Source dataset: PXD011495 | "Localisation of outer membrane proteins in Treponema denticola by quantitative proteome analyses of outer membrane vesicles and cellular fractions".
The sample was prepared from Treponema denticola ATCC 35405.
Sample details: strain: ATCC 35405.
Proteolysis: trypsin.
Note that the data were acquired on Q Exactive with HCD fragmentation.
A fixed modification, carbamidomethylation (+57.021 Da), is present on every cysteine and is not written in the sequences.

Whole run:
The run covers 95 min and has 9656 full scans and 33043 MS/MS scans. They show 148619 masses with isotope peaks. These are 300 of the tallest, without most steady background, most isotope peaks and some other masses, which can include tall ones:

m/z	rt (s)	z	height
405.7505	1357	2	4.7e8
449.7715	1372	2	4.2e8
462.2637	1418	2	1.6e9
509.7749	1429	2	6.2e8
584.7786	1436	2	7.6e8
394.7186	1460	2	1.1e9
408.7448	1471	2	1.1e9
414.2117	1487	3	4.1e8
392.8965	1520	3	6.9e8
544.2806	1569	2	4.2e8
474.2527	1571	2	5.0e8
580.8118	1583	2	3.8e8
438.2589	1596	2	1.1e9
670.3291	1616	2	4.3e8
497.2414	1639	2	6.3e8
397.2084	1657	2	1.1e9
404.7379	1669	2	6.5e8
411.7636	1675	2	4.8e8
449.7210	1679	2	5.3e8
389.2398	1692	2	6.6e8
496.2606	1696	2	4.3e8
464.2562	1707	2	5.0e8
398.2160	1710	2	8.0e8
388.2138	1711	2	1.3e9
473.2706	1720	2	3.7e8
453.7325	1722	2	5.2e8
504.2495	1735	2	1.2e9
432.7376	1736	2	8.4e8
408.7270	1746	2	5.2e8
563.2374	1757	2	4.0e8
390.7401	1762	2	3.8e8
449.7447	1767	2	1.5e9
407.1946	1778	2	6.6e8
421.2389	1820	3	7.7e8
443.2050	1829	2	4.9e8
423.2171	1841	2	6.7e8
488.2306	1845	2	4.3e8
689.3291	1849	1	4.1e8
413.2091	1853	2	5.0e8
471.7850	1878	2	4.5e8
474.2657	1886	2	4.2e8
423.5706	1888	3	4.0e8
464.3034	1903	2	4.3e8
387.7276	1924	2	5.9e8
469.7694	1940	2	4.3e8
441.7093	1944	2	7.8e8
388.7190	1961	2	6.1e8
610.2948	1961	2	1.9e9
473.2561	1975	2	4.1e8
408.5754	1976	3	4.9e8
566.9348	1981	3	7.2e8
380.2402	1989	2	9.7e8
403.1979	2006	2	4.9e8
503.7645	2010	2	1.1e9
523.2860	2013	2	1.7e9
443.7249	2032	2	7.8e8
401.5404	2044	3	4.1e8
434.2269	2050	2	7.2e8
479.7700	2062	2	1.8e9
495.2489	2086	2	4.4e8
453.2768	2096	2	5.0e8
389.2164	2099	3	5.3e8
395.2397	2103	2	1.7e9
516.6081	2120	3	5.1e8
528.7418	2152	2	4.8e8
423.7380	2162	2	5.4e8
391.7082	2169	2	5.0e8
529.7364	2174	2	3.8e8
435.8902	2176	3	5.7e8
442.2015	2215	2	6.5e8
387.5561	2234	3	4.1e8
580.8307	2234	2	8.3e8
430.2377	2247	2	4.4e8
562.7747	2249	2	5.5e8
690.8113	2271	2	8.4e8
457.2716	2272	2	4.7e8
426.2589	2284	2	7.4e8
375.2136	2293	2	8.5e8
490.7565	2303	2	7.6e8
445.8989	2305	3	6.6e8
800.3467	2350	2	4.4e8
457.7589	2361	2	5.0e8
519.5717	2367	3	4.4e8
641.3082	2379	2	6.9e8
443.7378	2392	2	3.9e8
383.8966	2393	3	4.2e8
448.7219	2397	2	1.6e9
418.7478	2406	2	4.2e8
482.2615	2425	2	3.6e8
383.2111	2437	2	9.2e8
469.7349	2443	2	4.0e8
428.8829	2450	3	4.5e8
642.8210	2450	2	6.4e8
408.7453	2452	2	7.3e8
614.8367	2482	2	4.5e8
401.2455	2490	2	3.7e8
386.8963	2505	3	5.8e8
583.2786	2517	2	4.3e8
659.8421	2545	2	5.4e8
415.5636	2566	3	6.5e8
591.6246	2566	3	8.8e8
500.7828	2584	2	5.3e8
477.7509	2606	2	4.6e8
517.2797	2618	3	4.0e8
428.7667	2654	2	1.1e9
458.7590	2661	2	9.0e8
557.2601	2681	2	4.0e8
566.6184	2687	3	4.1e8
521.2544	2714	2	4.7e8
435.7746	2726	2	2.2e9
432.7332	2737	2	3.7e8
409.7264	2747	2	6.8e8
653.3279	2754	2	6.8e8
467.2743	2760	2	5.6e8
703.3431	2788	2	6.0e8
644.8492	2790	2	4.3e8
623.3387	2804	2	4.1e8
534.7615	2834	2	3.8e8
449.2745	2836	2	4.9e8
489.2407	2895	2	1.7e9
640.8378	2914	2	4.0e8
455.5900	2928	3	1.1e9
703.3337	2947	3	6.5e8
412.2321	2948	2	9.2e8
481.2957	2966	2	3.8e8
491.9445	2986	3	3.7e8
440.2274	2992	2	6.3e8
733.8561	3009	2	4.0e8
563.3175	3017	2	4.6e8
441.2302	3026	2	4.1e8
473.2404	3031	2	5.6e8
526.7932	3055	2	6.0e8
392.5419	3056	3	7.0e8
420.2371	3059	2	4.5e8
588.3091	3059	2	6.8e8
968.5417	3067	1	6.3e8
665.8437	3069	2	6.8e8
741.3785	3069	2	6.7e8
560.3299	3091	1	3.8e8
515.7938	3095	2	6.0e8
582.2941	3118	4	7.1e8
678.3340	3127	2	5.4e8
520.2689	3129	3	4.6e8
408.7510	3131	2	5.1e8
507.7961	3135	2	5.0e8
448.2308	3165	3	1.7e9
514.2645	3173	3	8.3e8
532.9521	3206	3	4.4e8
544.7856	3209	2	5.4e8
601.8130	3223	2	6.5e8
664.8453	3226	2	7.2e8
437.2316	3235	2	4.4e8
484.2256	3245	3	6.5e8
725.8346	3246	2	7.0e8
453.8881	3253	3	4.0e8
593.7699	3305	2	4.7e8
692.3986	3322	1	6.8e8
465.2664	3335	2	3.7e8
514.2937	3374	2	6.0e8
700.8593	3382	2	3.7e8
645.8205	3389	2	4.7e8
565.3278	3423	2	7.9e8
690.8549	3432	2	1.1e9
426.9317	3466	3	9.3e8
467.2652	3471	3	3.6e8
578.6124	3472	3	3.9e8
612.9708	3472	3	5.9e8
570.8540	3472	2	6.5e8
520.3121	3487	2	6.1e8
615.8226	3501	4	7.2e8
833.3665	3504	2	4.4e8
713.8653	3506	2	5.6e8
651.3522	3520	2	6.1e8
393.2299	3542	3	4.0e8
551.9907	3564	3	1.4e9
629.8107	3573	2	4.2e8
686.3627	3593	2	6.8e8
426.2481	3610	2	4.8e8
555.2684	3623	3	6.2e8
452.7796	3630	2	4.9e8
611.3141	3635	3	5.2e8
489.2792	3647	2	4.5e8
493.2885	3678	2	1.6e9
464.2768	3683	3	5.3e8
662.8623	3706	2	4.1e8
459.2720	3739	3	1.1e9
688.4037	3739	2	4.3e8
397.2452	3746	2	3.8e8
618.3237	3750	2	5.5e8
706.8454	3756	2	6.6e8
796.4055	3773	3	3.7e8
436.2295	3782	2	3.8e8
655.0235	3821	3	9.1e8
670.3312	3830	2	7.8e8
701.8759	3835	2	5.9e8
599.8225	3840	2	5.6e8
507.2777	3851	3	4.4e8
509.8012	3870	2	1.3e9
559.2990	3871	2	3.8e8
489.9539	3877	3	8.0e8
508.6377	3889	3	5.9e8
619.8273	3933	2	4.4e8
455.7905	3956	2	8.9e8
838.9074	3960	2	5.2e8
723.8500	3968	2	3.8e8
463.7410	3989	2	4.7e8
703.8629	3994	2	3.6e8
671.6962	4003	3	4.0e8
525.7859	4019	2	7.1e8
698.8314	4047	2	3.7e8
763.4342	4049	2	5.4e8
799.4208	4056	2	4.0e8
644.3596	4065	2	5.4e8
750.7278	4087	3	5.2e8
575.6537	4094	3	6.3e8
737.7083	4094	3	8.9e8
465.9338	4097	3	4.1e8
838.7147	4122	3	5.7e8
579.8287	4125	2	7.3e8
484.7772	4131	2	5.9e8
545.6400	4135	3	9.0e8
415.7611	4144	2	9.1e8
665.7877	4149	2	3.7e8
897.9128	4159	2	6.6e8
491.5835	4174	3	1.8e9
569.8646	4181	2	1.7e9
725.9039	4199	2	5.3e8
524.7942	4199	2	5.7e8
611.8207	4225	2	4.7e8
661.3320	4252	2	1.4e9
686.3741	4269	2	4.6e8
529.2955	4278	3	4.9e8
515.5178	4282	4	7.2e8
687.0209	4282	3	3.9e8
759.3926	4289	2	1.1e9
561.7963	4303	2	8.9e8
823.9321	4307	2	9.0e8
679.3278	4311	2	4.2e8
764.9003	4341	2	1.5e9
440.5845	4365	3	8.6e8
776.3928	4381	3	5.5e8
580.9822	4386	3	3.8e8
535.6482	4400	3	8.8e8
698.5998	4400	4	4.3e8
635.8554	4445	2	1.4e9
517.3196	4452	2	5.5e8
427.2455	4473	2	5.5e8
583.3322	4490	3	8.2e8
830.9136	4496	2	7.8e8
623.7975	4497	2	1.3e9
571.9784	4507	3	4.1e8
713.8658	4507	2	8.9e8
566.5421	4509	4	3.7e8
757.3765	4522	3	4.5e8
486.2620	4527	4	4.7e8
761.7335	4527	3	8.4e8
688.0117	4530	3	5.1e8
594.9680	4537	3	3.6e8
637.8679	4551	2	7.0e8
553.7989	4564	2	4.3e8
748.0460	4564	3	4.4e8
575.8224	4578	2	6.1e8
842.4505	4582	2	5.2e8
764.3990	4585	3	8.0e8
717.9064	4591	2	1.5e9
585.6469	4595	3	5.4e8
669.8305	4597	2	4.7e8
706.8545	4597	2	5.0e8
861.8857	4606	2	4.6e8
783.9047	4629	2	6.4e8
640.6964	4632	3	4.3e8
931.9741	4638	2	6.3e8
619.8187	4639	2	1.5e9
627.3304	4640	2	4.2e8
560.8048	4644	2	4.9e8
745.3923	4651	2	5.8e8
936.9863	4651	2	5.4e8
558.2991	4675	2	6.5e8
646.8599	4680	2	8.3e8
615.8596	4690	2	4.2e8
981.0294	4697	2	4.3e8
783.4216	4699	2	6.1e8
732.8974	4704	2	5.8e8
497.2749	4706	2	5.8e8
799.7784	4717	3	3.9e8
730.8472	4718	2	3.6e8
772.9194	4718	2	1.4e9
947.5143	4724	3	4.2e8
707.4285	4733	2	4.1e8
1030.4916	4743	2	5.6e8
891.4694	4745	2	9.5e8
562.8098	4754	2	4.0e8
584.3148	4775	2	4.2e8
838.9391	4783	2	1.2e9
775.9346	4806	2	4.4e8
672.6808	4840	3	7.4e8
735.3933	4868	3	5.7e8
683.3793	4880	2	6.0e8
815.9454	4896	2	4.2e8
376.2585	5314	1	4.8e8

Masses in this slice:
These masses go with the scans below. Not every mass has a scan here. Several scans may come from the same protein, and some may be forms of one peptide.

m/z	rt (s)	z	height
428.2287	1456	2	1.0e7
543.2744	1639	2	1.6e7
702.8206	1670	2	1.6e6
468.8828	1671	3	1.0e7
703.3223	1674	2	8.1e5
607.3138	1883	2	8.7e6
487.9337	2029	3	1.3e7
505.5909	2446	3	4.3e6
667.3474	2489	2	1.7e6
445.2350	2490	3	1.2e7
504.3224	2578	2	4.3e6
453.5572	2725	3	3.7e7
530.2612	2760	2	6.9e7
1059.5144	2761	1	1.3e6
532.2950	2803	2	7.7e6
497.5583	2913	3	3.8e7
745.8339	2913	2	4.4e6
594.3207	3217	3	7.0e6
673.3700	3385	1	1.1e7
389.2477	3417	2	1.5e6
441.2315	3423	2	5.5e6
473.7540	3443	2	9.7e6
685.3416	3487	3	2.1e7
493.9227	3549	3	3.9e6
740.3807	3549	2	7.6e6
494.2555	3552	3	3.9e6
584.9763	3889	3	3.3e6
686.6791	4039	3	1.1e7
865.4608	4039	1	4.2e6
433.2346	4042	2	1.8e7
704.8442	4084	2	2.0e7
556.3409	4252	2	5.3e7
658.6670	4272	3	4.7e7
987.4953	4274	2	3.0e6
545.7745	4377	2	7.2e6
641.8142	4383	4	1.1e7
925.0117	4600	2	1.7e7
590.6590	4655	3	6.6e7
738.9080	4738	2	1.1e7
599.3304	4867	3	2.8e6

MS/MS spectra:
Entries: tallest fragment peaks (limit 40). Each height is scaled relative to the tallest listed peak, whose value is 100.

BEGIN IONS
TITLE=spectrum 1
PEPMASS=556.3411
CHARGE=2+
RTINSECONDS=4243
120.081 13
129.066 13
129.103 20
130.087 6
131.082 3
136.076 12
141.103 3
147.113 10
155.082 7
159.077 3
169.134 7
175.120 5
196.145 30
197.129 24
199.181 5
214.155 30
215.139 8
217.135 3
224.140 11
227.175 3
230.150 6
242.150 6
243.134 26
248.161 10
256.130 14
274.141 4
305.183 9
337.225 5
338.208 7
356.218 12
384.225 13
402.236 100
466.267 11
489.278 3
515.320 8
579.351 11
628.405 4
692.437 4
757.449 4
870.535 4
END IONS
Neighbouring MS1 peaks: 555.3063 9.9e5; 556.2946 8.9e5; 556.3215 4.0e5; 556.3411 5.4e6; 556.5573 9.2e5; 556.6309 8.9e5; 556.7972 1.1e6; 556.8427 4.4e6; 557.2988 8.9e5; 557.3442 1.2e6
Annotated peaks: 129.103 (y1-H2O) | 130.087 (y1-NH3) | 131.082 (internal GT-CO) | 147.113 (y1) | 155.082 (internal PG) | 159.077 (internal GT) | 199.181 (internal IL-CO) | 214.155 (a2) | 215.139 (internal LE-CO) | 224.140 (b2-H2O) | 227.175 (internal IL) | 230.150 (y2-H2O) | 242.150 (b2) | 243.134 (internal LE) | 248.161 (y2) | 256.130 (internal PGT) | 305.183 (y3) | 337.225 (b3-H2O) | 338.208 (b3-NH3) | 356.218 (internal ILE) | 384.225 (y4-H2O) | 402.236 (y4) | 466.267 (b4-H2O) | 515.320 (y5) | 579.351 (b5-H2O) | 628.405 (y6) | 692.437 (b6-H2O) | 757.449 (y7) | 870.535 (y8)
Proposed peptide: QILELIPGTK (0.99)

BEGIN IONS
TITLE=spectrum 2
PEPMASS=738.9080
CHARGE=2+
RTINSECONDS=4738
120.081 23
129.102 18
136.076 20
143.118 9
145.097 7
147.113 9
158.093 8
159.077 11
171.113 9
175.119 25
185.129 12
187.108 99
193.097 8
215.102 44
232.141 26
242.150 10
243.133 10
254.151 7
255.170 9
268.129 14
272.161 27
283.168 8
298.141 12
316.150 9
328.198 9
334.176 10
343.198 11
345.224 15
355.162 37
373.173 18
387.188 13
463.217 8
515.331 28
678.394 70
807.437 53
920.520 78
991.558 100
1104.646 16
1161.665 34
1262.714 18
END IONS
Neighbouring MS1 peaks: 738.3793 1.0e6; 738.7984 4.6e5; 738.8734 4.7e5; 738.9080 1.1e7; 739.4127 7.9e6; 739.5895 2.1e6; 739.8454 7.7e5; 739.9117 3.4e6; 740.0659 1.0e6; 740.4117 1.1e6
Annotated peaks: 136.076 (imm. Y) | 143.118 (internal GL-CO) | 158.093 (y1-NH3) | 159.077 (internal TG) | 171.113 (internal GL) | 175.119 (y1) | 185.129 (internal LA) | 187.108 (a2) | 215.102 (b2) | 232.141 (y2) | 242.150 (internal GLA) | 243.133 (internal LE) | 254.151 (internal TGL-H2O) | 272.161 (internal TGL) | 298.141 (b3-H2O) | 316.150 (b3) | 328.198 (y3-NH3) | 334.176 (internal YGL) | 343.198 (internal TGLA) | 345.224 (y3) | 355.162 (b4-H2O) | 373.173 (b4) | 463.217 (internal LEYG) | 515.331 (y5) | 678.394 (y6) | 807.437 (y7) | 920.520 (y8) | 991.558 (y9) | 1104.646 (y10) | 1161.665 (y11) | 1262.714 (y12)
Proposed peptide: DVTGLALEYGLIGR (0.99)

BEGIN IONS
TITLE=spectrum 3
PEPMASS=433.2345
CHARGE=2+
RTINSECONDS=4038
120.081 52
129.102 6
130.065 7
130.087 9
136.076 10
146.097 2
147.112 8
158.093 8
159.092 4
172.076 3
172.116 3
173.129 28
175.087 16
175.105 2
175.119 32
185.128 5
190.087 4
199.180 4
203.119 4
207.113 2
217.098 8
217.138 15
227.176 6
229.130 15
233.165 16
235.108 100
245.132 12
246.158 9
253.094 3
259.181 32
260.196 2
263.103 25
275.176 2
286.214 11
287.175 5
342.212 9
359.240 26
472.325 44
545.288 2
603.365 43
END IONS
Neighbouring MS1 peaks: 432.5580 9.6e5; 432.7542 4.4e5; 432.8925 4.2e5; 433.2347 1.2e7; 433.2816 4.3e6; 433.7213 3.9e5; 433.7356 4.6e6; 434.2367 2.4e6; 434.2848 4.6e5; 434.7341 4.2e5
Annotated peaks: 120.081 (imm. F) | 158.093 (y1-NH3) | 175.119 (y1) | 185.128 (internal IA) | 199.180 (internal II-CO) | 217.138 (internal MI-CO) | 227.176 (internal II) | 229.130 (y2-NH3) | 235.108 (a2) | 245.132 (internal MI) | 246.158 (y2) | 263.103 (b2) | 342.212 (y3-NH3) | 359.240 (y3) | 472.325 (y4) | 603.365 (y5)
Proposed peptide: DFMIIAR (0.99)

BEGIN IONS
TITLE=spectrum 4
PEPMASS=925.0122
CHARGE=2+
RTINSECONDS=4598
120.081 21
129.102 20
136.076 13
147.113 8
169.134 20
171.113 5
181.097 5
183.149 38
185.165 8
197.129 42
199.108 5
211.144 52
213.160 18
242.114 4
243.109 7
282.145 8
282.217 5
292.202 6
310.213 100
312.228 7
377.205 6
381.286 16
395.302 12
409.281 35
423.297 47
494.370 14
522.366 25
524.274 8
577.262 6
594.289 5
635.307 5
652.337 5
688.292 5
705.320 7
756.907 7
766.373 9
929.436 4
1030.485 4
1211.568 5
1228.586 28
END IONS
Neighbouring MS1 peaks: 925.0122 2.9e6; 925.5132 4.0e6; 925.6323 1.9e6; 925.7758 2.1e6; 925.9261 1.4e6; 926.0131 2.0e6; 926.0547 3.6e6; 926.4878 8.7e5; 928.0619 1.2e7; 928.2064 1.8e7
Annotated peaks: 120.081 (imm. F) | 129.102 (y1-H2O) | 136.076 (imm. Y) | 147.113 (y1) | 169.134 (a2) | 171.113 (internal PT-CO) | 181.097 (internal PT-H2O) | 183.149 (internal PI-CO) | 185.165 (internal IV-CO) | 197.129 (b2) | 199.108 (internal PT) | 211.144 (internal PI) | 213.160 (internal IV) | 243.109 (internal NQ) | 282.217 (a3) | 292.202 (b3-H2O) | 310.213 (b3) | 312.228 (internal VLV) | 377.205 (y3) | 381.286 (a4) | 409.281 (b4) | 423.297 (internal PIVL) | 494.370 (a5) | 522.366 (b5) | 524.274 (y4) | 577.262 (internal PTTYN) | 635.307 (y5-NH3) | 652.337 (y5) | 705.320 (internal PTTYNQ) | 766.373 (y6) | 929.436 (y7) | 1030.485 (y8) | 1211.568 (y10-NH3) | 1228.586 (y10)
Proposed peptide: VPIVLVPTTYNQFTEK (0.99)

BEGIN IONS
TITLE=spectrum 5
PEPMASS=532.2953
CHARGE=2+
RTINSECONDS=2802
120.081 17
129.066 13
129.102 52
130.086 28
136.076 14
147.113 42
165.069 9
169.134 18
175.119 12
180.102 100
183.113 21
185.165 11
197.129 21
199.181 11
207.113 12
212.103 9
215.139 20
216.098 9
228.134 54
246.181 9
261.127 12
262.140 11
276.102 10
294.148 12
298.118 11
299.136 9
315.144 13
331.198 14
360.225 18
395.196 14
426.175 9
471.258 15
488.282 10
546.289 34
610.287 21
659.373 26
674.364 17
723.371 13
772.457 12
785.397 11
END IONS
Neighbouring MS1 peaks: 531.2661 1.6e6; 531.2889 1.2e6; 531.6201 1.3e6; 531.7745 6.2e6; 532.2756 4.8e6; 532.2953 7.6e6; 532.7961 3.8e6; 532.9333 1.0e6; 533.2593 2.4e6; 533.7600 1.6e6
Annotated peaks: 129.066 (b2) | 129.102 (y1-H2O) | 130.086 (y1-NH3) | 147.113 (y1) | 228.134 (b3) | 294.148 (y2) | 331.198 (y3-CH4SO) | 395.196 (y3) | 546.289 (y5-CH4SO) | 610.287 (y5) | 659.373 (y6-CH4SO) | 723.371 (y6) | 772.457 (y7-CH4SO)
Proposed peptide: GAVLISQTM[+15.9949]K (0.99)

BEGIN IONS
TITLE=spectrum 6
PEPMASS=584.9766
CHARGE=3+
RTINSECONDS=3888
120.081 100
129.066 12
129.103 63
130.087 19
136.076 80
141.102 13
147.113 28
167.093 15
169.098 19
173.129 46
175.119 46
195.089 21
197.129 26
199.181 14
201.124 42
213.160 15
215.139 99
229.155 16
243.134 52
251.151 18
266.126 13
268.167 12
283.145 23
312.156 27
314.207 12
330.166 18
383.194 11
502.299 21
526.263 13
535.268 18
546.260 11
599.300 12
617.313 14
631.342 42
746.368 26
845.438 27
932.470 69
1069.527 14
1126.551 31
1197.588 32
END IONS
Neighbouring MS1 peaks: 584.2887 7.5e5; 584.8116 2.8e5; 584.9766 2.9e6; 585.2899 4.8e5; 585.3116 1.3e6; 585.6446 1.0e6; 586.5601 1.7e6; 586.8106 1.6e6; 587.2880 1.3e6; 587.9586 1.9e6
Annotated peaks: 129.066 (internal AG) | 167.093 (internal GH-CO) | 173.129 (internal SL-CO) | 175.119 (y1) | 195.089 (internal GH) | 201.124 (internal SL) | 215.139 (a2) | 243.134 (b2) | 266.126 (internal AGH) | 312.156 (b3-H2O) | 314.207 (internal SLI) | 330.166 (b3) | 502.299 (y4) | 526.263 (y9-H2O++) | 535.268 (y9++) | 599.300 (y11++) | 617.313 (b12-H2O++) | 631.342 (y5) | 746.368 (y6) | 845.438 (y7) | 932.470 (y8) | 1069.527 (y9) | 1126.551 (y10) | 1197.588 (y11)
Proposed peptide: LESLIAGHSVDEALE[+14.0157]R (0.85) / another sequence or form (0.15)

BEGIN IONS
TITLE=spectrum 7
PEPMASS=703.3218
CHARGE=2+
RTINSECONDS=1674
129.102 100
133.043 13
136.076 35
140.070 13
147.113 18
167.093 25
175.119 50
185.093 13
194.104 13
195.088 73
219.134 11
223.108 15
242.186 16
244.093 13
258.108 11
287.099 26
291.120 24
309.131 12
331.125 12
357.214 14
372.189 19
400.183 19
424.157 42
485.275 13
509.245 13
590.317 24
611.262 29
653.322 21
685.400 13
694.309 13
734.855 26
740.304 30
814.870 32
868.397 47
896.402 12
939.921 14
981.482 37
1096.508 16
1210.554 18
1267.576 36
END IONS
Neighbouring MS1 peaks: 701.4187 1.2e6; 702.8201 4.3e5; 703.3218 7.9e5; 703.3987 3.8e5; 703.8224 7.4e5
Annotated peaks: 133.043 (imm. C(cam)) | 167.093 (a2) | 175.119 (y1) | 195.088 (b2) | 242.186 (internal IK) | 287.099 (internal GND) | 291.120 (b3-H2O) | 309.131 (b3) | 357.214 (internal DIK) | 400.183 (internal GNDI) | 424.157 (b4) | 611.262 (y4) | 694.309 (precursor-NH3++) | 740.304 (y5) | 868.397 (y6) | 981.482 (y7) | 1096.508 (y8) | 1210.554 (y9) | 1267.576 (y10)
Proposed peptide: HGNDIKEFCER at M+1 (0.99)

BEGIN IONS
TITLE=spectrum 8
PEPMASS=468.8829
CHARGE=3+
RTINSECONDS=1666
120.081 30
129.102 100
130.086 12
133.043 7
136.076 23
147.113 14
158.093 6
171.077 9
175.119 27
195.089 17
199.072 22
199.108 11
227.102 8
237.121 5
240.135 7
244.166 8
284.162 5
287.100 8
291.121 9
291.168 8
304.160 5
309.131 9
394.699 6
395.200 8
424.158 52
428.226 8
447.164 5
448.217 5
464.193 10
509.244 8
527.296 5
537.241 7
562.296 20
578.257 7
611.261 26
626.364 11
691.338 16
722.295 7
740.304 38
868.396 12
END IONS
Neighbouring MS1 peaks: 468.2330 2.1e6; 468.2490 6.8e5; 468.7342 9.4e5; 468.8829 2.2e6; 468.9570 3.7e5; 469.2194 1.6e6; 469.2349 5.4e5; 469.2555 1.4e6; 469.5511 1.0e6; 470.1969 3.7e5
Annotated peaks: 120.081 (imm. F) | 133.043 (imm. C(cam)) | 158.093 (y1-NH3) | 175.119 (y1) | 195.089 (b2) | 287.100 (internal GND) | 291.121 (b3-H2O) | 304.160 (y2) | 309.131 (b3) | 424.158 (b4) | 447.164 (y3-NH3) | 464.193 (y3) | 509.244 (a5) | 537.241 (b5) | 611.261 (y4) | 722.295 (y5-H2O) | 740.304 (y5) | 868.396 (y6)
Proposed peptide: HGNDIKEFCER (0.99)

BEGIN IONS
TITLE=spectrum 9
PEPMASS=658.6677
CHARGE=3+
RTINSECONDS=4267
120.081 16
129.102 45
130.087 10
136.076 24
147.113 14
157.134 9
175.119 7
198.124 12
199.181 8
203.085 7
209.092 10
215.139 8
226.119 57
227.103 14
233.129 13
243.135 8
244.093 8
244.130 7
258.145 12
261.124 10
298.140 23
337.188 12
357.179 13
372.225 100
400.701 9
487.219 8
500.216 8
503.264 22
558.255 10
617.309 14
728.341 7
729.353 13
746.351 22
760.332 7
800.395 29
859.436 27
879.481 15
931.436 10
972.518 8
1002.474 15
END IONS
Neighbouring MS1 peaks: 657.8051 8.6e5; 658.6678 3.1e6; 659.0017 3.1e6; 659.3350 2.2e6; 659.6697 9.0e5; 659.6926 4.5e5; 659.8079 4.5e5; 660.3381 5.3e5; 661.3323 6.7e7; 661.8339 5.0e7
Annotated peaks: 129.102 (y1-H2O) | 130.087 (y1-NH3) | 136.076 (imm. Y) | 147.113 (y1) | 203.085 (internal AM) | 209.092 (internal PE-H2O) | 215.139 (internal LE-CO) | 226.119 (b2-NH3) | 227.103 (internal PE) | 233.129 (internal PY-CO) | 243.135 (internal LE) | 244.093 (internal EN) | 258.145 (y2-NH3) | 261.124 (internal PY) | 298.140 (internal PEA) | 357.179 (internal LEN) | 372.225 (y3) | 400.701 (b7++) | 487.219 (internal PYPE) | 500.216 (internal PEAMA) | 503.264 (b4) | 558.255 (internal PYPEA) | 617.309 (y5) | 728.341 (y6-H2O) | 729.353 (b6) | 746.351 (y6) | 800.395 (b7) | 859.436 (y7) | 931.436 (b8) | 972.518 (y8) | 1002.474 (b9)
Proposed peptide: NKPYPEAMAILENMPQK (0.99)

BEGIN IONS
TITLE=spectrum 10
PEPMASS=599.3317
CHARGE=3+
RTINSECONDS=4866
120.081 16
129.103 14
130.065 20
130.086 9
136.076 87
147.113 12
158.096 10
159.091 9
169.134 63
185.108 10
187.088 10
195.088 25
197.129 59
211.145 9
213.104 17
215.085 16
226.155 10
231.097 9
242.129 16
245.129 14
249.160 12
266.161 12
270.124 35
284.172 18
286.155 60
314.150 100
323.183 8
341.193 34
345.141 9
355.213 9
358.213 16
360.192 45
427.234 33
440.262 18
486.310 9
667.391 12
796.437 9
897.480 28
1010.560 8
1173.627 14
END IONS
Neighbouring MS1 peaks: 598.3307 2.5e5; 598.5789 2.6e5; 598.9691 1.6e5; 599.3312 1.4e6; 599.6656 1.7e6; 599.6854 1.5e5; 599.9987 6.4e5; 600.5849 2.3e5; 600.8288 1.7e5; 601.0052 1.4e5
Annotated peaks: 129.103 (y1-H2O) | 130.086 (y1-NH3) | 136.076 (imm. Y) | 147.113 (y1) | 159.091 (imm. W) | 169.134 (internal PV-CO) | 195.088 (internal GH) | 197.129 (internal PV) | 211.145 (internal IP) | 231.097 (internal TE) | 266.161 (y2-H2O) | 284.172 (y2) | 286.155 (a2) | 314.150 (b2) | 323.183 (y3-H2O) | 341.193 (y3) | 345.141 (internal TEN) | 360.192 (internal PVY) | 427.234 (b3) | 440.262 (y4) | 667.391 (y6) | 796.437 (y7) | 897.480 (y8) | 1010.560 (y9) | 1173.627 (y10)
Proposed peptide: [+26.0157]-TWIPVYITENLVGHK (0.85) / another sequence or form (0.15)

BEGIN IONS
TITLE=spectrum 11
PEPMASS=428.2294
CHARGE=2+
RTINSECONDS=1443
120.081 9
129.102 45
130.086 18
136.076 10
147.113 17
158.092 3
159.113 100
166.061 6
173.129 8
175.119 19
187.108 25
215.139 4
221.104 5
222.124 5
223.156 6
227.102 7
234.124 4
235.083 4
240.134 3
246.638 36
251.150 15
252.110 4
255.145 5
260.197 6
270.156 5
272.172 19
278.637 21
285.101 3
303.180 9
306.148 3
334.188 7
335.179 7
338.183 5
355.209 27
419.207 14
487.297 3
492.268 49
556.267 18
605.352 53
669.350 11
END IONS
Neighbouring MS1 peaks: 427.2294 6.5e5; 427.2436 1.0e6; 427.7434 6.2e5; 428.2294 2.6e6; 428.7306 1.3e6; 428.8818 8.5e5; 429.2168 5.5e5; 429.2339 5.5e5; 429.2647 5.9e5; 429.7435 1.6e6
Annotated peaks: 158.092 (y1-NH3) | 159.113 (a2) | 175.119 (y1) | 187.108 (b2) | 246.638 (y4-CH4SO++) | 255.145 (y2-NH3) | 272.172 (y2) | 278.637 (y4++) | 303.180 (y5-CH4SO++) | 335.179 (y5++) | 355.209 (y3-CH4SO) | 419.207 (y3) | 492.268 (y4-CH4SO) | 556.267 (y4) | 605.352 (y5-CH4SO) | 669.350 (y5)
Proposed peptide: SVLHM[+15.9949]PR (0.99)

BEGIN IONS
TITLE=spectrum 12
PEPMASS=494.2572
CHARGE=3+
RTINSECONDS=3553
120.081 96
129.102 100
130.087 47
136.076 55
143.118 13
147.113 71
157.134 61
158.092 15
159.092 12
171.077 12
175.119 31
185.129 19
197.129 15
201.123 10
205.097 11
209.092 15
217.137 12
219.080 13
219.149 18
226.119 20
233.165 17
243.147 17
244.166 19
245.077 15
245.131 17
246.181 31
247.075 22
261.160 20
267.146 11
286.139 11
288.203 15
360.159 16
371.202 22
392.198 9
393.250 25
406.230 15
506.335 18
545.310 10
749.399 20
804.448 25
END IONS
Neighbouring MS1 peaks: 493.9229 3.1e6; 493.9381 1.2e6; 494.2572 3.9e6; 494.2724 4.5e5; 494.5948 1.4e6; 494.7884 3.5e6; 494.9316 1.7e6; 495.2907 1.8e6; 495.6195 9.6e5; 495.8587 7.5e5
Annotated peaks: 120.081 (imm. F) | 129.102 (y1-H2O) | 130.087 (y1-NH3) | 147.113 (y1) | 197.129 (y3++) | 226.119 (b2-NH3) | 243.147 (b2) | 246.181 (y2) | 360.159 (internal DML) | 371.202 (b3) | 392.198 (internal MLF) | 393.250 (y3) | 506.335 (y4)
Proposed peptide: NKQLDEDMLFVK at M+1 (0.99)

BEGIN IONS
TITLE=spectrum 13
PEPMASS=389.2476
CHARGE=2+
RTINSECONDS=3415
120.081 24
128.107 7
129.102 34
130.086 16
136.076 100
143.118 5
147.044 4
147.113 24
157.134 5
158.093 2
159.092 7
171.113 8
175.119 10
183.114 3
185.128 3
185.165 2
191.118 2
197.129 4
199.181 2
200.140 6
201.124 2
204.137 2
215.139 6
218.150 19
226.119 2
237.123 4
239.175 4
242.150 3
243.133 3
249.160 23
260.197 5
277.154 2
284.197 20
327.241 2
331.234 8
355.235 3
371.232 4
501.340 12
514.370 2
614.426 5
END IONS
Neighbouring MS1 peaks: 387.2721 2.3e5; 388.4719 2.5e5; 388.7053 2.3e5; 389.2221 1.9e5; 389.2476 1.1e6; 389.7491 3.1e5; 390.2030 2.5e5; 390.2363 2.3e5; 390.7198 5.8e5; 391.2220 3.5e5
Annotated peaks: 129.102 (y1-H2O) | 130.086 (y1-NH3) | 136.076 (imm. Y) | 143.118 (internal LG-CO) | 147.113 (y1) | 157.134 (internal LA-CO) | 171.113 (internal LG) | 185.128 (internal LA) | 200.140 (y2-H2O) | 201.124 (y2-NH3) | 218.150 (y2) | 249.160 (a2) | 277.154 (b2) | 284.197 (internal LGL) | 331.234 (y3) | 355.235 (internal GLLA) | 501.340 (y5) | 614.426 (y6)
Proposed peptide: YLGLLAK (0.98)

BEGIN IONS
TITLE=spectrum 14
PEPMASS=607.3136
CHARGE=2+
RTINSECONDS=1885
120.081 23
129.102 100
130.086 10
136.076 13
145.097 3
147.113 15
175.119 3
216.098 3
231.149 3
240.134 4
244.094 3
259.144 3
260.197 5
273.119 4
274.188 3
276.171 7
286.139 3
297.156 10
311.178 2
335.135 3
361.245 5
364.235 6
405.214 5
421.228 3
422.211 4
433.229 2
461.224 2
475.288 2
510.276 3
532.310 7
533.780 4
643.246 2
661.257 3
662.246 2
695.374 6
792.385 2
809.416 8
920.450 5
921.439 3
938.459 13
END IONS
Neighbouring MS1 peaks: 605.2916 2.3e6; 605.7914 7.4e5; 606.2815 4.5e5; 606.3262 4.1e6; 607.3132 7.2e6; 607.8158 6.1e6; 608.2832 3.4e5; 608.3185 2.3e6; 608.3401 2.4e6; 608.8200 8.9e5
Annotated peaks: 120.081 (imm. F) | 129.102 (y1-H2O) | 130.086 (y1-NH3) | 136.076 (imm. Y) | 147.113 (y1) | 216.098 (internal NT) | 244.094 (internal EN) | 259.144 (b2-NH3) | 260.197 (y2) | 273.119 (internal GNT) | 276.171 (b2) | 335.135 (internal NYG) | 361.245 (y3) | 405.214 (b3) | 461.224 (y8-NH3++) | 475.288 (y4) | 532.310 (y5) | 533.780 (y9++) | 695.374 (y6) | 792.385 (y7-NH3) | 809.416 (y7) | 920.450 (y8-H2O) | 921.439 (y8-NH3) | 938.459 (y8)
Proposed peptide: FKENYGNTLK (0.99)

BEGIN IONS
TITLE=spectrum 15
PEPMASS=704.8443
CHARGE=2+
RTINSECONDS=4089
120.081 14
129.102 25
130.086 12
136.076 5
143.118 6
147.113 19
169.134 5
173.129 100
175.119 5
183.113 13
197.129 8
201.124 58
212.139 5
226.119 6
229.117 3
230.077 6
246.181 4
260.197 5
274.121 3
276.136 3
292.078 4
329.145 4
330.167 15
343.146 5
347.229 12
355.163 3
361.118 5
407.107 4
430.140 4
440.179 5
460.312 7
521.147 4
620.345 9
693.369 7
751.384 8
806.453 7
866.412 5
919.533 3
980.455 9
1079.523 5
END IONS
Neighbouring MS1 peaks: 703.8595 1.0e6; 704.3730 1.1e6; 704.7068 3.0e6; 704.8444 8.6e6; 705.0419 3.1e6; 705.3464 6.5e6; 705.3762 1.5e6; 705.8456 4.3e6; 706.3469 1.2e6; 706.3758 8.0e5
Annotated peaks: 129.102 (y1-H2O) | 130.086 (y1-NH3) | 147.113 (y1) | 173.129 (a2) | 183.113 (b2-H2O) | 201.124 (b2) | 229.117 (internal EV) | 230.077 (internal ND) | 260.197 (y2) | 274.121 (internal CL) | 292.078 (internal MC) | 329.145 (internal VND) | 330.167 (b3) | 347.229 (y3) | 361.118 (internal NDM) | 407.107 (internal DMC) | 460.312 (y4) | 521.147 (internal NDMC) | 620.345 (y5) | 751.384 (y6) | 866.412 (y7) | 980.455 (y8) | 1079.523 (y9)
Proposed peptide: SLEVNDMCLSIK (0.99)

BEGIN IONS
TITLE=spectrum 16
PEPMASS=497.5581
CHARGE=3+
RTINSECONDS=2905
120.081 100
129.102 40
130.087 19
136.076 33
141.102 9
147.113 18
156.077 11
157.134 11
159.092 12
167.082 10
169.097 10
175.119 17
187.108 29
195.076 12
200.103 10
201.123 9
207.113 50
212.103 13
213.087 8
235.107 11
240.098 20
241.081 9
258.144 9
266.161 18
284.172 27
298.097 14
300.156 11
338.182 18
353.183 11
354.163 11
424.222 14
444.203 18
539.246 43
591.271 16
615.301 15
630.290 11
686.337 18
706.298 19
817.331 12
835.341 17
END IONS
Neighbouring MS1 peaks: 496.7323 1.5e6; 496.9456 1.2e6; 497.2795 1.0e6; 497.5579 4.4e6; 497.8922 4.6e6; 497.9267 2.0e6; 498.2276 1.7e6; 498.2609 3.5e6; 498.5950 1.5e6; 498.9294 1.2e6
Annotated peaks: 120.081 (imm. F) | 129.102 (y1-H2O) | 130.087 (y1-NH3) | 147.113 (y1) | 240.098 (b2-H2O) | 241.081 (b2-NH3) | 266.161 (y2-H2O) | 284.172 (y2) | 298.097 (internal CH) | 300.156 (internal LAD) | 353.183 (b3-H2O) | 354.163 (b3-NH3) | 424.222 (b4-H2O) | 444.203 (y3) | 539.246 (b5-H2O) | 591.271 (y4) | 706.298 (y5) | 817.331 (y6-H2O) | 835.341 (y6)
Proposed peptide: QELADVEDFCHK (0.99)

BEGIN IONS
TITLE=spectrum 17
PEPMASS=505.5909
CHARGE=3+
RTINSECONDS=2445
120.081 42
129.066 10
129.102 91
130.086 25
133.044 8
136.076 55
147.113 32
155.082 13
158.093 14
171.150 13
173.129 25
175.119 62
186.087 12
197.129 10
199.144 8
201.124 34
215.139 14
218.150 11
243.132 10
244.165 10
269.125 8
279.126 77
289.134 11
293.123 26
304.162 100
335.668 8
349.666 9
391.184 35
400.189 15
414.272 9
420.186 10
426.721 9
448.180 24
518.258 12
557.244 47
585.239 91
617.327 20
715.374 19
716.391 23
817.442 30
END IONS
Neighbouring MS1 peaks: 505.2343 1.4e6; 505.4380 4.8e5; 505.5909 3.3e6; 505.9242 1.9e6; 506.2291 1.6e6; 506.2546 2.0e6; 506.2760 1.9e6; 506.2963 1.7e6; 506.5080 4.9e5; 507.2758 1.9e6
Annotated peaks: 133.044 (imm. C(cam)) | 158.093 (y1-NH3) | 171.150 (internal VV-CO) | 173.129 (internal TV-CO) | 175.119 (y1) | 197.129 (internal IT-H2O) | 199.144 (internal VV) | 201.124 (internal TV) | 215.139 (internal IT) | 293.123 (b4++) | 304.162 (y2) | 349.666 (b5++) | 391.184 (b6-H2O++) | 400.189 (b6++) | 420.186 (a3) | 448.180 (b3) | 518.258 (y4) | 557.244 (a4) | 585.239 (b4) | 617.327 (y5) | 716.391 (y6) | 817.442 (y7)
Proposed peptide: RMCHITVVVDER (0.99)

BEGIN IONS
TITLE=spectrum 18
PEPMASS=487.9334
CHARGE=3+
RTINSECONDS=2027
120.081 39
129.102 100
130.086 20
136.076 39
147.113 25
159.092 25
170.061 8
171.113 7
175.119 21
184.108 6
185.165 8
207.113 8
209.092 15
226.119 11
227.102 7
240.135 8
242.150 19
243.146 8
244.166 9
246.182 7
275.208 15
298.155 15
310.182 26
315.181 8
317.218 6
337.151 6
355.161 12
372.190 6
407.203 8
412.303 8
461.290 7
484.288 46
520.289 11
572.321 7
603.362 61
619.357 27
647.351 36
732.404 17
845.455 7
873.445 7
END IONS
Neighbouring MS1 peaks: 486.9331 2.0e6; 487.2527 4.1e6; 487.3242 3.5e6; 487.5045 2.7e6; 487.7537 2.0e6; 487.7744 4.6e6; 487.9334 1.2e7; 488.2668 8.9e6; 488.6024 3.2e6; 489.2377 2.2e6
Annotated peaks: 129.102 (y1-H2O) | 130.086 (y1-NH3) | 136.076 (imm. Y) | 147.113 (y1) | 159.092 (imm. W) | 185.165 (a2) | 275.208 (y2) | 337.151 (internal PEQ-H2O) | 355.161 (internal PEQ) | 461.290 (y3) | 484.288 (b4) | 572.321 (y4-NH3) | 619.357 (a5) | 647.351 (b5) | 845.455 (a7) | 873.445 (b7)
Proposed peptide: VIRDYPEQWKK (0.99)

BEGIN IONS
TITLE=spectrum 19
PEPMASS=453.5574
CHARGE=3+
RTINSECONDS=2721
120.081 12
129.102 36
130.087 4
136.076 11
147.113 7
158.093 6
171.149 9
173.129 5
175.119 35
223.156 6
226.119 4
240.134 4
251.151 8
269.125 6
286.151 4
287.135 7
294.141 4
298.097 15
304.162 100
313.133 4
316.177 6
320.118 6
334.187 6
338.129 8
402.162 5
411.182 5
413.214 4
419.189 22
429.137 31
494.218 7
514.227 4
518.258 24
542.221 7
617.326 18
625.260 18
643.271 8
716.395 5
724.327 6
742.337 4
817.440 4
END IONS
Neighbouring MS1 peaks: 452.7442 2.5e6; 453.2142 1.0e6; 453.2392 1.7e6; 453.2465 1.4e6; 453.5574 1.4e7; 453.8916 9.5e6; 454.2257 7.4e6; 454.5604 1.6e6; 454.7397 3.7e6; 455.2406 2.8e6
Compared with scan 17, this peptide measures about 156.10 Da lighter. The peaks in common include that scan's y1, y2, y4, y5, y6 and y7. Shifted by that mass: that scan's b4 to 429.137 (b3 here).
Annotated peaks: 158.093 (y1-NH3) | 175.119 (y1) | 223.156 (internal HI-CO) | 251.151 (internal HI) | 286.151 (y2-H2O) | 287.135 (y2-NH3) | 298.097 (internal CH) | 304.162 (y2) | 313.133 (b5-H2O++) | 402.162 (y3-NH3) | 411.182 (internal CHI) | 419.189 (y3) | 429.137 (b3) | 514.227 (a4) | 518.258 (y4) | 542.221 (b4) | 617.326 (y5) | 625.260 (b5-H2O) | 643.271 (b5) | 716.395 (y6) | 724.327 (b6-H2O) | 742.337 (b6) | 817.440 (y7)
Proposed peptide: MCHITVVVDER (0.99)

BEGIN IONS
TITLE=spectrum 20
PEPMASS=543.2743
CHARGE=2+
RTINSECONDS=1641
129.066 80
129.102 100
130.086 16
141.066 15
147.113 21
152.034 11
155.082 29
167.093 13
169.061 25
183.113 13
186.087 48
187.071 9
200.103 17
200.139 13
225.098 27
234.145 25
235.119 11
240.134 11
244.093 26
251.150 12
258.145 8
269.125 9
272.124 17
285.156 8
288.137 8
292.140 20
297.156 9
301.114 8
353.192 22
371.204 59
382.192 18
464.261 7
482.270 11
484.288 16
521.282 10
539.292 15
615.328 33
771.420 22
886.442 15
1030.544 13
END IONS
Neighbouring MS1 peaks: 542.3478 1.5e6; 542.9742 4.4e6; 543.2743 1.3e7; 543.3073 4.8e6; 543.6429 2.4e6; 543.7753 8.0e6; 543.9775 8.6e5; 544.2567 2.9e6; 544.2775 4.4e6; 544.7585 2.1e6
Annotated peaks: 129.066 (b2) | 129.102 (y1-H2O) | 130.086 (y1-NH3) | 147.113 (y1) | 200.103 (b3) | 234.145 (y2) | 244.093 (internal GAD) | 272.124 (internal DGV) | 288.137 (internal GVM) | 301.114 (internal GADG) | 353.192 (y3-H2O) | 371.204 (y3) | 382.192 (internal MIH) | 484.288 (y4) | 615.328 (y5) | 771.420 (y7) | 886.442 (y8)
Proposed peptide: AGADGVMIHSK (0.99)

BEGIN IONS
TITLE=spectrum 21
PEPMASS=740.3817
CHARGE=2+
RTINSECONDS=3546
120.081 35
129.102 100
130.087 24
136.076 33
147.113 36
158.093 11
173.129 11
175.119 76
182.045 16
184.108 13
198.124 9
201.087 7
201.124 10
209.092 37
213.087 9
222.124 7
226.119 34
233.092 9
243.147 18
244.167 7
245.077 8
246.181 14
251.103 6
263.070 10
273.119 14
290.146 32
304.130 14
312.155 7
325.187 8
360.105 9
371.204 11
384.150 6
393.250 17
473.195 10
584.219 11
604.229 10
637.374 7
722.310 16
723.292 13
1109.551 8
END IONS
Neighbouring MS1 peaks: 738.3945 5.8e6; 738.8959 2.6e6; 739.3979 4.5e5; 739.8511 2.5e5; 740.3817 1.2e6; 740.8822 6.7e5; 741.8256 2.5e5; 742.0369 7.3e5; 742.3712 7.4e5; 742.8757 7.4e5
Annotated peaks: 120.081 (imm. F) | 129.102 (y1-H2O) | 130.087 (y1-NH3) | 147.113 (y1) | 226.119 (b2-NH3) | 243.147 (b2) | 246.181 (y2) | 360.105 (internal DED) | 371.204 (b3) | 393.250 (y3) | 637.374 (y5) | 1109.551 (y9)
Proposed peptide: NKQLDEDMLFVK (0.99)

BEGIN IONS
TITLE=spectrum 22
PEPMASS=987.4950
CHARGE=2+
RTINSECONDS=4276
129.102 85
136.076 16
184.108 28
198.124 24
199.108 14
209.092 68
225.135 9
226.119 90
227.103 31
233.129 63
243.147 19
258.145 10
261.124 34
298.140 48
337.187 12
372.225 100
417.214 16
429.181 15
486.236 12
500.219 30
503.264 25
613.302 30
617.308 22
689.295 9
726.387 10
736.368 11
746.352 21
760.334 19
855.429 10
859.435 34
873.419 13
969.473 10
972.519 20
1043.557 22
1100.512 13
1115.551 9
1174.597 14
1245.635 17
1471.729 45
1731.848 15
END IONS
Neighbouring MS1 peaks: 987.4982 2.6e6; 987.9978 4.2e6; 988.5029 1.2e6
Same neutral mass as scan 9, in a different charge state and at about the same time. Shared peaks include that scan's b4, y3, y5, y6, y7 and y8.
Annotated peaks: 129.102 (y1-H2O) | 136.076 (imm. Y) | 199.108 (internal PE-CO) | 209.092 (internal PE-H2O) | 225.135 (b2-H2O) | 226.119 (b2-NH3) | 227.103 (internal PE) | 233.129 (internal PY-CO) | 243.147 (b2) | 258.145 (y2-NH3) | 261.124 (internal PY) | 298.140 (internal PEA) | 372.225 (y3) | 429.181 (internal PEAM) | 486.236 (b4-NH3) | 500.219 (internal PEAMA) | 503.264 (b4) | 613.302 (internal PEAMAI) | 617.308 (y5) | 689.295 (internal PYPEAM) | 736.368 (b13++) | 746.352 (y6) | 859.435 (y7) | 972.519 (y8) | 1043.557 (y9) | 1115.551 (b10) | 1174.597 (y10) | 1245.635 (y11) | 1471.729 (b13) | 1731.848 (y15)
Proposed peptide: NKPYPEAMAILENMPQK (0.99)

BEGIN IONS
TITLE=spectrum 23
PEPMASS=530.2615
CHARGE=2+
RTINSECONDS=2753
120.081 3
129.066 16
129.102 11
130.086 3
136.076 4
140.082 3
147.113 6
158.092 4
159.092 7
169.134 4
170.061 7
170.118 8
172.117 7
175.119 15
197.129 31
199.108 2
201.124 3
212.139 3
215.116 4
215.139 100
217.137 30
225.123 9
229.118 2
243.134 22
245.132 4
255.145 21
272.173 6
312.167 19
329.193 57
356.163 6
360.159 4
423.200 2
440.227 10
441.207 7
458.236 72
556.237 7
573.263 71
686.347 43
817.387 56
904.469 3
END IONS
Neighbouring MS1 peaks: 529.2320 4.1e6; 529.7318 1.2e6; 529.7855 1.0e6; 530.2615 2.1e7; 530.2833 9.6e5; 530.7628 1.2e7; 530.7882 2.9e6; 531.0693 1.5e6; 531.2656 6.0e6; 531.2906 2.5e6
Annotated peaks: 158.092 (y1-NH3) | 175.119 (y1) | 201.124 (internal ID-CO) | 215.139 (a2) | 217.137 (internal IM-CO) | 225.123 (b2-H2O) | 229.118 (internal ID) | 243.134 (b2) | 245.132 (internal IM) | 255.145 (y2-NH3) | 272.173 (y2) | 312.167 (y3-NH3) | 329.193 (y3) | 356.163 (b3-H2O) | 360.159 (internal MID) | 440.227 (y4-H2O) | 441.207 (y4-NH3) | 458.236 (y4) | 556.237 (y5-NH3) | 573.263 (y5) | 686.347 (y6) | 817.387 (y7)
Proposed peptide: EIMIDEGPR (0.99)

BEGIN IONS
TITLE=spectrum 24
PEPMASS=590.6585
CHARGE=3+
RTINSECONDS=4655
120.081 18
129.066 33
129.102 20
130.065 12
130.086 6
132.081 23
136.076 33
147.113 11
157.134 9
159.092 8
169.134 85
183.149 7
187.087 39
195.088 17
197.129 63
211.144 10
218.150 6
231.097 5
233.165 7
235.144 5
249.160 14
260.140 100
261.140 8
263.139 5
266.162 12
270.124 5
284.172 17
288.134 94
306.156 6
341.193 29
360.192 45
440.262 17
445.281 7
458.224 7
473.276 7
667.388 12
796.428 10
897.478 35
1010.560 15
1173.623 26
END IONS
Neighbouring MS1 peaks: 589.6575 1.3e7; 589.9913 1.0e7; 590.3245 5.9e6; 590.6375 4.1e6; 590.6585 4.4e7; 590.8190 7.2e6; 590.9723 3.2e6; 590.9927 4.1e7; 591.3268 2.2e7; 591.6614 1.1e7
Compared with scan 10, the neutral mass is about 26.02 Da lighter. Recurring here: that scan's y2, y3, y4, y6, y7, y8, y9 and y10. Moved by the same mass: scan 10's b2 to 288.134.
Annotated peaks: 129.102 (y1-H2O) | 130.086 (y1-NH3) | 136.076 (imm. Y) | 147.113 (y1) | 159.092 (imm. W) | 169.134 (internal PV-CO) | 183.149 (internal IP-CO) | 195.088 (internal GH) | 197.129 (internal PV) | 211.144 (internal IP) | 231.097 (internal TE) | 235.144 (internal VY-CO) | 260.140 (a2) | 263.139 (internal VY) | 266.162 (y2-H2O) | 270.124 (b2-H2O) | 284.172 (y2) | 288.134 (b2) | 341.193 (y3) | 360.192 (internal PVY) | 440.262 (y4) | 458.224 (internal ITEN) | 473.276 (internal IPVY) | 667.388 (y6) | 796.428 (y7) | 897.478 (y8) | 1010.560 (y9) | 1173.623 (y10)
Proposed peptide: TWIPVYITENLVGHK (0.99)

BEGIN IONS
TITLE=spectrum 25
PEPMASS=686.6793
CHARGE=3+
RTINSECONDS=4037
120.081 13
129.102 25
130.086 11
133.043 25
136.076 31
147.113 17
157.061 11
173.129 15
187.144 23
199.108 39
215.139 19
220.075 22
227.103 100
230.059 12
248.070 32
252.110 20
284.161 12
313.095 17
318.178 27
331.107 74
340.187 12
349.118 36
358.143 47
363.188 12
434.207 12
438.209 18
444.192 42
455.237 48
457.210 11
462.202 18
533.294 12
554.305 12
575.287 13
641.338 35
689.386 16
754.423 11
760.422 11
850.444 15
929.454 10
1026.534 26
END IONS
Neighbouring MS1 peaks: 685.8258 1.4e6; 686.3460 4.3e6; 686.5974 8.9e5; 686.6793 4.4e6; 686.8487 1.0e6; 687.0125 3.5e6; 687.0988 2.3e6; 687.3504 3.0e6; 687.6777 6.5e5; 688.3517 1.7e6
Annotated peaks: 129.102 (y1-H2O) | 130.086 (y1-NH3) | 133.043 (a1) | 147.113 (y1) | 187.144 (internal TI-CO) | 199.108 (internal PE-CO) | 215.139 (internal TI) | 220.075 (a2) | 227.103 (internal PE) | 230.059 (b2-H2O) | 248.070 (b2) | 252.110 (internal HN) | 318.178 (y3) | 331.107 (b3-H2O) | 340.187 (internal IPE) | 349.118 (b3) | 358.143 (internal PEM) | 434.207 (a4) | 438.209 (y4-NH3) | 444.192 (b4-H2O) | 455.237 (y4) | 457.210 (internal PEMV) | 462.202 (b4) | 554.305 (y5) | 575.287 (b5) | 641.338 (y6) | 754.423 (y7) | 1026.534 (y10)
Proposed peptide: CSTIIPEMVGNTISVHNGK at M+1 (0.99)

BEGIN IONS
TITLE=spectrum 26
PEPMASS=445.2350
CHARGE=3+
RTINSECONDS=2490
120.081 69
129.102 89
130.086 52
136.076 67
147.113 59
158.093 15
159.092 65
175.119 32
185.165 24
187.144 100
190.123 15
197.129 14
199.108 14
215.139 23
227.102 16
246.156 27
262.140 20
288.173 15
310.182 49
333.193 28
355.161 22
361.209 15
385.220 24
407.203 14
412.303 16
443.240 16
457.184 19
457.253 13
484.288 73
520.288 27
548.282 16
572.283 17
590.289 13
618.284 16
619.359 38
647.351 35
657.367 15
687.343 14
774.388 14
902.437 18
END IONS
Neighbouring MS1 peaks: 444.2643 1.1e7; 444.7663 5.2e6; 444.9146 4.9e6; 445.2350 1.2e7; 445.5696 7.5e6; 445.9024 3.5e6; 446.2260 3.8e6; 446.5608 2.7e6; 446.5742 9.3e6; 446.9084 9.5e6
Against scan 18, the neutral mass is about 128.10 Da lighter. Recurring here: scan 18's b4, b5 and y1. Shifted by that mass: scan 18's y3 to 333.193 (y2 here).
Annotated peaks: 129.102 (y1-H2O) | 130.086 (y1-NH3) | 136.076 (imm. Y) | 147.113 (y1) | 159.092 (imm. W) | 185.165 (a2) | 333.193 (y2) | 355.161 (internal PEQ) | 385.220 (internal IRD) | 443.240 (y3-H2O) | 484.288 (b4) | 548.282 (internal IRDY) | 572.283 (y4-H2O) | 590.289 (y4) | 619.359 (a5) | 647.351 (b5) | 687.343 (y5)
Proposed peptide: VIRDYPEQWK (0.99)

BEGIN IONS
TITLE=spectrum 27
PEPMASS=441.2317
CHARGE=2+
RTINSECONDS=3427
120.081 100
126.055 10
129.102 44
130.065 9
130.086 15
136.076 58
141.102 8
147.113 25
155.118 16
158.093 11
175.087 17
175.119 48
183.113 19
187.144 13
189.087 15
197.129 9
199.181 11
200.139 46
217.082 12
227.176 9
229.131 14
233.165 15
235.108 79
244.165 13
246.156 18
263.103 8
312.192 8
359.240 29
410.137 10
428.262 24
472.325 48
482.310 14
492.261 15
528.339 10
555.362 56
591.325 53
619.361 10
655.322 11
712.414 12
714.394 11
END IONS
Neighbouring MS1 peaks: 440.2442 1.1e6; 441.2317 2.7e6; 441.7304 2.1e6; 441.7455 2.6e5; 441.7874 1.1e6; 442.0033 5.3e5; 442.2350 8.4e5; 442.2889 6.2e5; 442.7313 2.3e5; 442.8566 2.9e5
Relative to scan 3, this peptide measures about 15.99 Da heavier. The peaks in common include that scan's b2, y1, y2, y3 and y4. Shifted by that mass: scan 3's y5 to 619.361.
Annotated peaks: 120.081 (imm. F) | 158.093 (y1-NH3) | 175.119 (y1) | 229.131 (y2-NH3) | 235.108 (a2) | 246.156 (y2) | 263.103 (b2) | 359.240 (y3) | 410.137 (b3) | 472.325 (y4) | 555.362 (y5-CH4SO) | 619.361 (y5)
Proposed peptide: DFM[+15.9949]IIAR (0.99)

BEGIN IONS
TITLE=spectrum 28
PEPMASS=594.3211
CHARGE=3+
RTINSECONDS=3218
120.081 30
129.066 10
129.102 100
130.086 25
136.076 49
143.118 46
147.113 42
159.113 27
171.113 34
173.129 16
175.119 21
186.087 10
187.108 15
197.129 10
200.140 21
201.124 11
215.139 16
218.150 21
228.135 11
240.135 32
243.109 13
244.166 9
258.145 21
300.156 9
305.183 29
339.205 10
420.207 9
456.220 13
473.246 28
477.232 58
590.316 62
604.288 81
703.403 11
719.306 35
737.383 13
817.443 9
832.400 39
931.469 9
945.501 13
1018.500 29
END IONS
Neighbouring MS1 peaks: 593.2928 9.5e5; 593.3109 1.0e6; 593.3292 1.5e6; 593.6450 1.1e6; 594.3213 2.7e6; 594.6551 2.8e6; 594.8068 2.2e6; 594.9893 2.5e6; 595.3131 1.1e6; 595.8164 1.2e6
Annotated peaks: 129.102 (y1-H2O) | 130.086 (y1-NH3) | 136.076 (imm. Y) | 147.113 (y1) | 200.140 (y2-H2O) | 201.124 (y2-NH3) | 218.150 (y2) | 228.135 (b5-H2O++) | 240.135 (internal TVG-H2O) | 243.109 (internal GAN) | 258.145 (internal TVG) | 305.183 (y3) | 420.207 (y4) | 477.232 (y5) | 590.316 (y6) | 703.403 (y7) | 737.383 (b7) | 817.443 (y8) | 945.501 (y10)
Proposed peptide: IKGSSYTVGANILGDSAK (0.99)

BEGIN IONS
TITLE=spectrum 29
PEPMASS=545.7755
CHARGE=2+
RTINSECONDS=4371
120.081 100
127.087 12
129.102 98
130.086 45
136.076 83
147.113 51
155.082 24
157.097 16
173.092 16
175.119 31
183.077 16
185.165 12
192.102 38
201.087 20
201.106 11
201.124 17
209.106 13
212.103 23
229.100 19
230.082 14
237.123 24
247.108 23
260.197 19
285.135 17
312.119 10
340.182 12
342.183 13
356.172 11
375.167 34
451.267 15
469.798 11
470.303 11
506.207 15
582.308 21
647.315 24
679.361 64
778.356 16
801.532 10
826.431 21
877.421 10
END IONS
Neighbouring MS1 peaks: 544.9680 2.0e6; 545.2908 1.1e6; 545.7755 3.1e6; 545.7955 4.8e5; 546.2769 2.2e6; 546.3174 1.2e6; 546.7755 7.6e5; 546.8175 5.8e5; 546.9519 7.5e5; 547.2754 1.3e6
Annotated peaks: 120.081 (imm. F) | 136.076 (imm. Y) | 175.119 (y1) | 237.123 (a2) | 247.108 (b2-H2O) | 340.182 (y5++) | 342.183 (internal PML) | 451.267 (y3) | 582.308 (y4) | 679.361 (y5) | 826.431 (y6)
Proposed peptide: YTFPMLYR (0.99)

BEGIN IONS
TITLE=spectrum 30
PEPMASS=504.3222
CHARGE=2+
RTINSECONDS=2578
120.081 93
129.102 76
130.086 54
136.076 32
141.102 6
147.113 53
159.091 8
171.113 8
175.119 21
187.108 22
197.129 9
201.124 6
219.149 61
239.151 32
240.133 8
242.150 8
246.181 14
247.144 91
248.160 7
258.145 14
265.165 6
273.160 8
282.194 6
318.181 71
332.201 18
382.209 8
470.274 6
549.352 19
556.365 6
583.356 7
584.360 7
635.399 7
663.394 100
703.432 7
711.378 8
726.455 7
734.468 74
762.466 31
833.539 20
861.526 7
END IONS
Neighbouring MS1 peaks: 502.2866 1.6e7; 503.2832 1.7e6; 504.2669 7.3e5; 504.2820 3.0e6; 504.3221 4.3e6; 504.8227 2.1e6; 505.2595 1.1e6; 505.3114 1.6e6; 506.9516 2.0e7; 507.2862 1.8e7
Annotated peaks: 129.102 (y1-H2O) | 130.086 (y1-NH3) | 147.113 (y1) | 246.181 (y2) | 265.165 (b2-NH3) | 282.194 (b2) | 332.201 (b6++) | 382.209 (internal PVAN) | 549.352 (b5) | 635.399 (a6) | 663.394 (b6) | 726.455 (y7) | 734.468 (a7) | 762.466 (b7) | 833.539 (a8) | 861.526 (b8)
Proposed peptide: [+26.0157]-VRPVANVVK (0.80) / another sequence or form (0.20)

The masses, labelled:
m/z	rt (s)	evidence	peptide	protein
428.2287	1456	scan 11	SVLHM[+15.9949]PR	Amino acid permease family protein (Q73M42)
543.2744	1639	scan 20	AGADGVMIHSK	phosphoenolpyruvate mutase (Q73MU4)
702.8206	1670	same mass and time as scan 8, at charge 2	HGNDIKEFCER	phosphoenolpyruvate mutase (Q73MU4)
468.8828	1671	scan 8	HGNDIKEFCER	phosphoenolpyruvate mutase (Q73MU4)
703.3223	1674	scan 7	HGNDIKEFCER at M+1	phosphoenolpyruvate mutase (Q73MU4)
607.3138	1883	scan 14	FKENYGNTLK	Conserved domain protein (Q73JT0)
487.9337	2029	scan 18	VIRDYPEQWKK	Amino acid permease family protein (Q73M42)
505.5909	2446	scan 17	RMCHITVVVDER	rplV
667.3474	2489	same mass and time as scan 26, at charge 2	VIRDYPEQWK	Amino acid permease family protein (Q73M42)
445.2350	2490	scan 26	VIRDYPEQWK	Amino acid permease family protein (Q73M42)
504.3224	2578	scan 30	[+26.0157]-VRPVANVVK (uncertain)	rplV, if the peptide is right
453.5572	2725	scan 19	MCHITVVVDER	rplV
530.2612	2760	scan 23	EIMIDEGPR	rplV
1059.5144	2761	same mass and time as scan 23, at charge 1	EIMIDEGPR	rplV
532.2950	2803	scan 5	GAVLISQTM[+15.9949]K	rplV
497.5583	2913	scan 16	QELADVEDFCHK	phosphoenolpyruvate mutase (Q73MU4)
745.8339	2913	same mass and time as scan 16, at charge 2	QELADVEDFCHK	phosphoenolpyruvate mutase (Q73MU4)
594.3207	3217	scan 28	IKGSSYTVGANILGDSAK	Conserved domain protein (Q73JT0)
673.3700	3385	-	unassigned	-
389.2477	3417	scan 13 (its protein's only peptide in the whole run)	YLGLLAK	Sodium/hydrogen exchanger family protein (Q73LA0) (rests on one peptide)
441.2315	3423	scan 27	DFM[+15.9949]IIAR	phosphoenolpyruvate mutase (Q73MU4)
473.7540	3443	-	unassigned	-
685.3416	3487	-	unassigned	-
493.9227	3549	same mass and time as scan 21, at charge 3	NKQLDEDMLFVK	rplV
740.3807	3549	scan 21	NKQLDEDMLFVK	rplV
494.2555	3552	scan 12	NKQLDEDMLFVK at M+1	rplV
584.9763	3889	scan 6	LESLIAGHSVDEALE[+14.0157]R	phosphoenolpyruvate mutase (Q73MU4)
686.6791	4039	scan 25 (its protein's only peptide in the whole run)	CSTIIPEMVGNTISVHNGK at M+1	rpsS (rests on one peptide)
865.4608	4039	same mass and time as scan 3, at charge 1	DFMIIAR	phosphoenolpyruvate mutase (Q73MU4)
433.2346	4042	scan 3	DFMIIAR	phosphoenolpyruvate mutase (Q73MU4)
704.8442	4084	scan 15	SLEVNDMCLSIK	phosphoenolpyruvate mutase (Q73MU4)
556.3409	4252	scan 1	QILELIPGTK	phosphoenolpyruvate mutase (Q73MU4)
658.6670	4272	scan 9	NKPYPEAMAILENMPQK	rplV
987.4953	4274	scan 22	NKPYPEAMAILENMPQK	rplV
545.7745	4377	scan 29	YTFPMLYR	Uncharacterized protein (Q73MM4)
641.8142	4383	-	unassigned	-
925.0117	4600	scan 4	VPIVLVPTTYNQFTEK	phosphoenolpyruvate mutase (Q73MU4)
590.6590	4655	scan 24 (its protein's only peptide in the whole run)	TWIPVYITENLVGHK	rpsS (rests on one peptide)
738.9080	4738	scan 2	DVTGLALEYGLIGR	Uncharacterized protein (Q73MM4)
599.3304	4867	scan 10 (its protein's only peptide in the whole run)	[+26.0157]-TWIPVYITENLVGHK	rpsS (rests on one peptide)

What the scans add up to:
- Scans 1, 3, 4, 6, 7, 8, 15, 16, 20 and 27: 8 peptides of phosphoenolpyruvate mutase (TDE_1413, Q73MU4). These scans cover residues 277-288, 300-322, 329-339, 342-352, 360-375 and 412-433 of its 433 residues.
- Scans 2 and 29: 2 peptides of Uncharacterized protein (TDE_1484, Q73MM4). These scans cover residues 27-40 and 160-167 of its 169 residues.
- Scans 5, 9, 12, 17, 19, 21, 22 and 23: 6 peptides of Large ribosomal subunit protein uL22 (rplV, Q73PM7). These scans cover residues 30-56, 66-86 and 104-115 of its 118 residues. Scan 30 may belong here too.
- Scans 10, 24 and 25: 2 peptides of Small ribosomal subunit protein uS19 (rpsS, Q73PM8). These scans cover residues 37-70 of its 92 residues.
- Scans 11, 18 and 26: 3 peptides of Amino acid permease family protein (TDE_1668, Q73M42). These scans cover residues 365-382 of its 458 residues.
- Scans 14 and 28: 2 peptides of Conserved domain protein (TDE_2479, Q73JT0). These scans cover residues 68-85 and 113-122 of its 129 residues.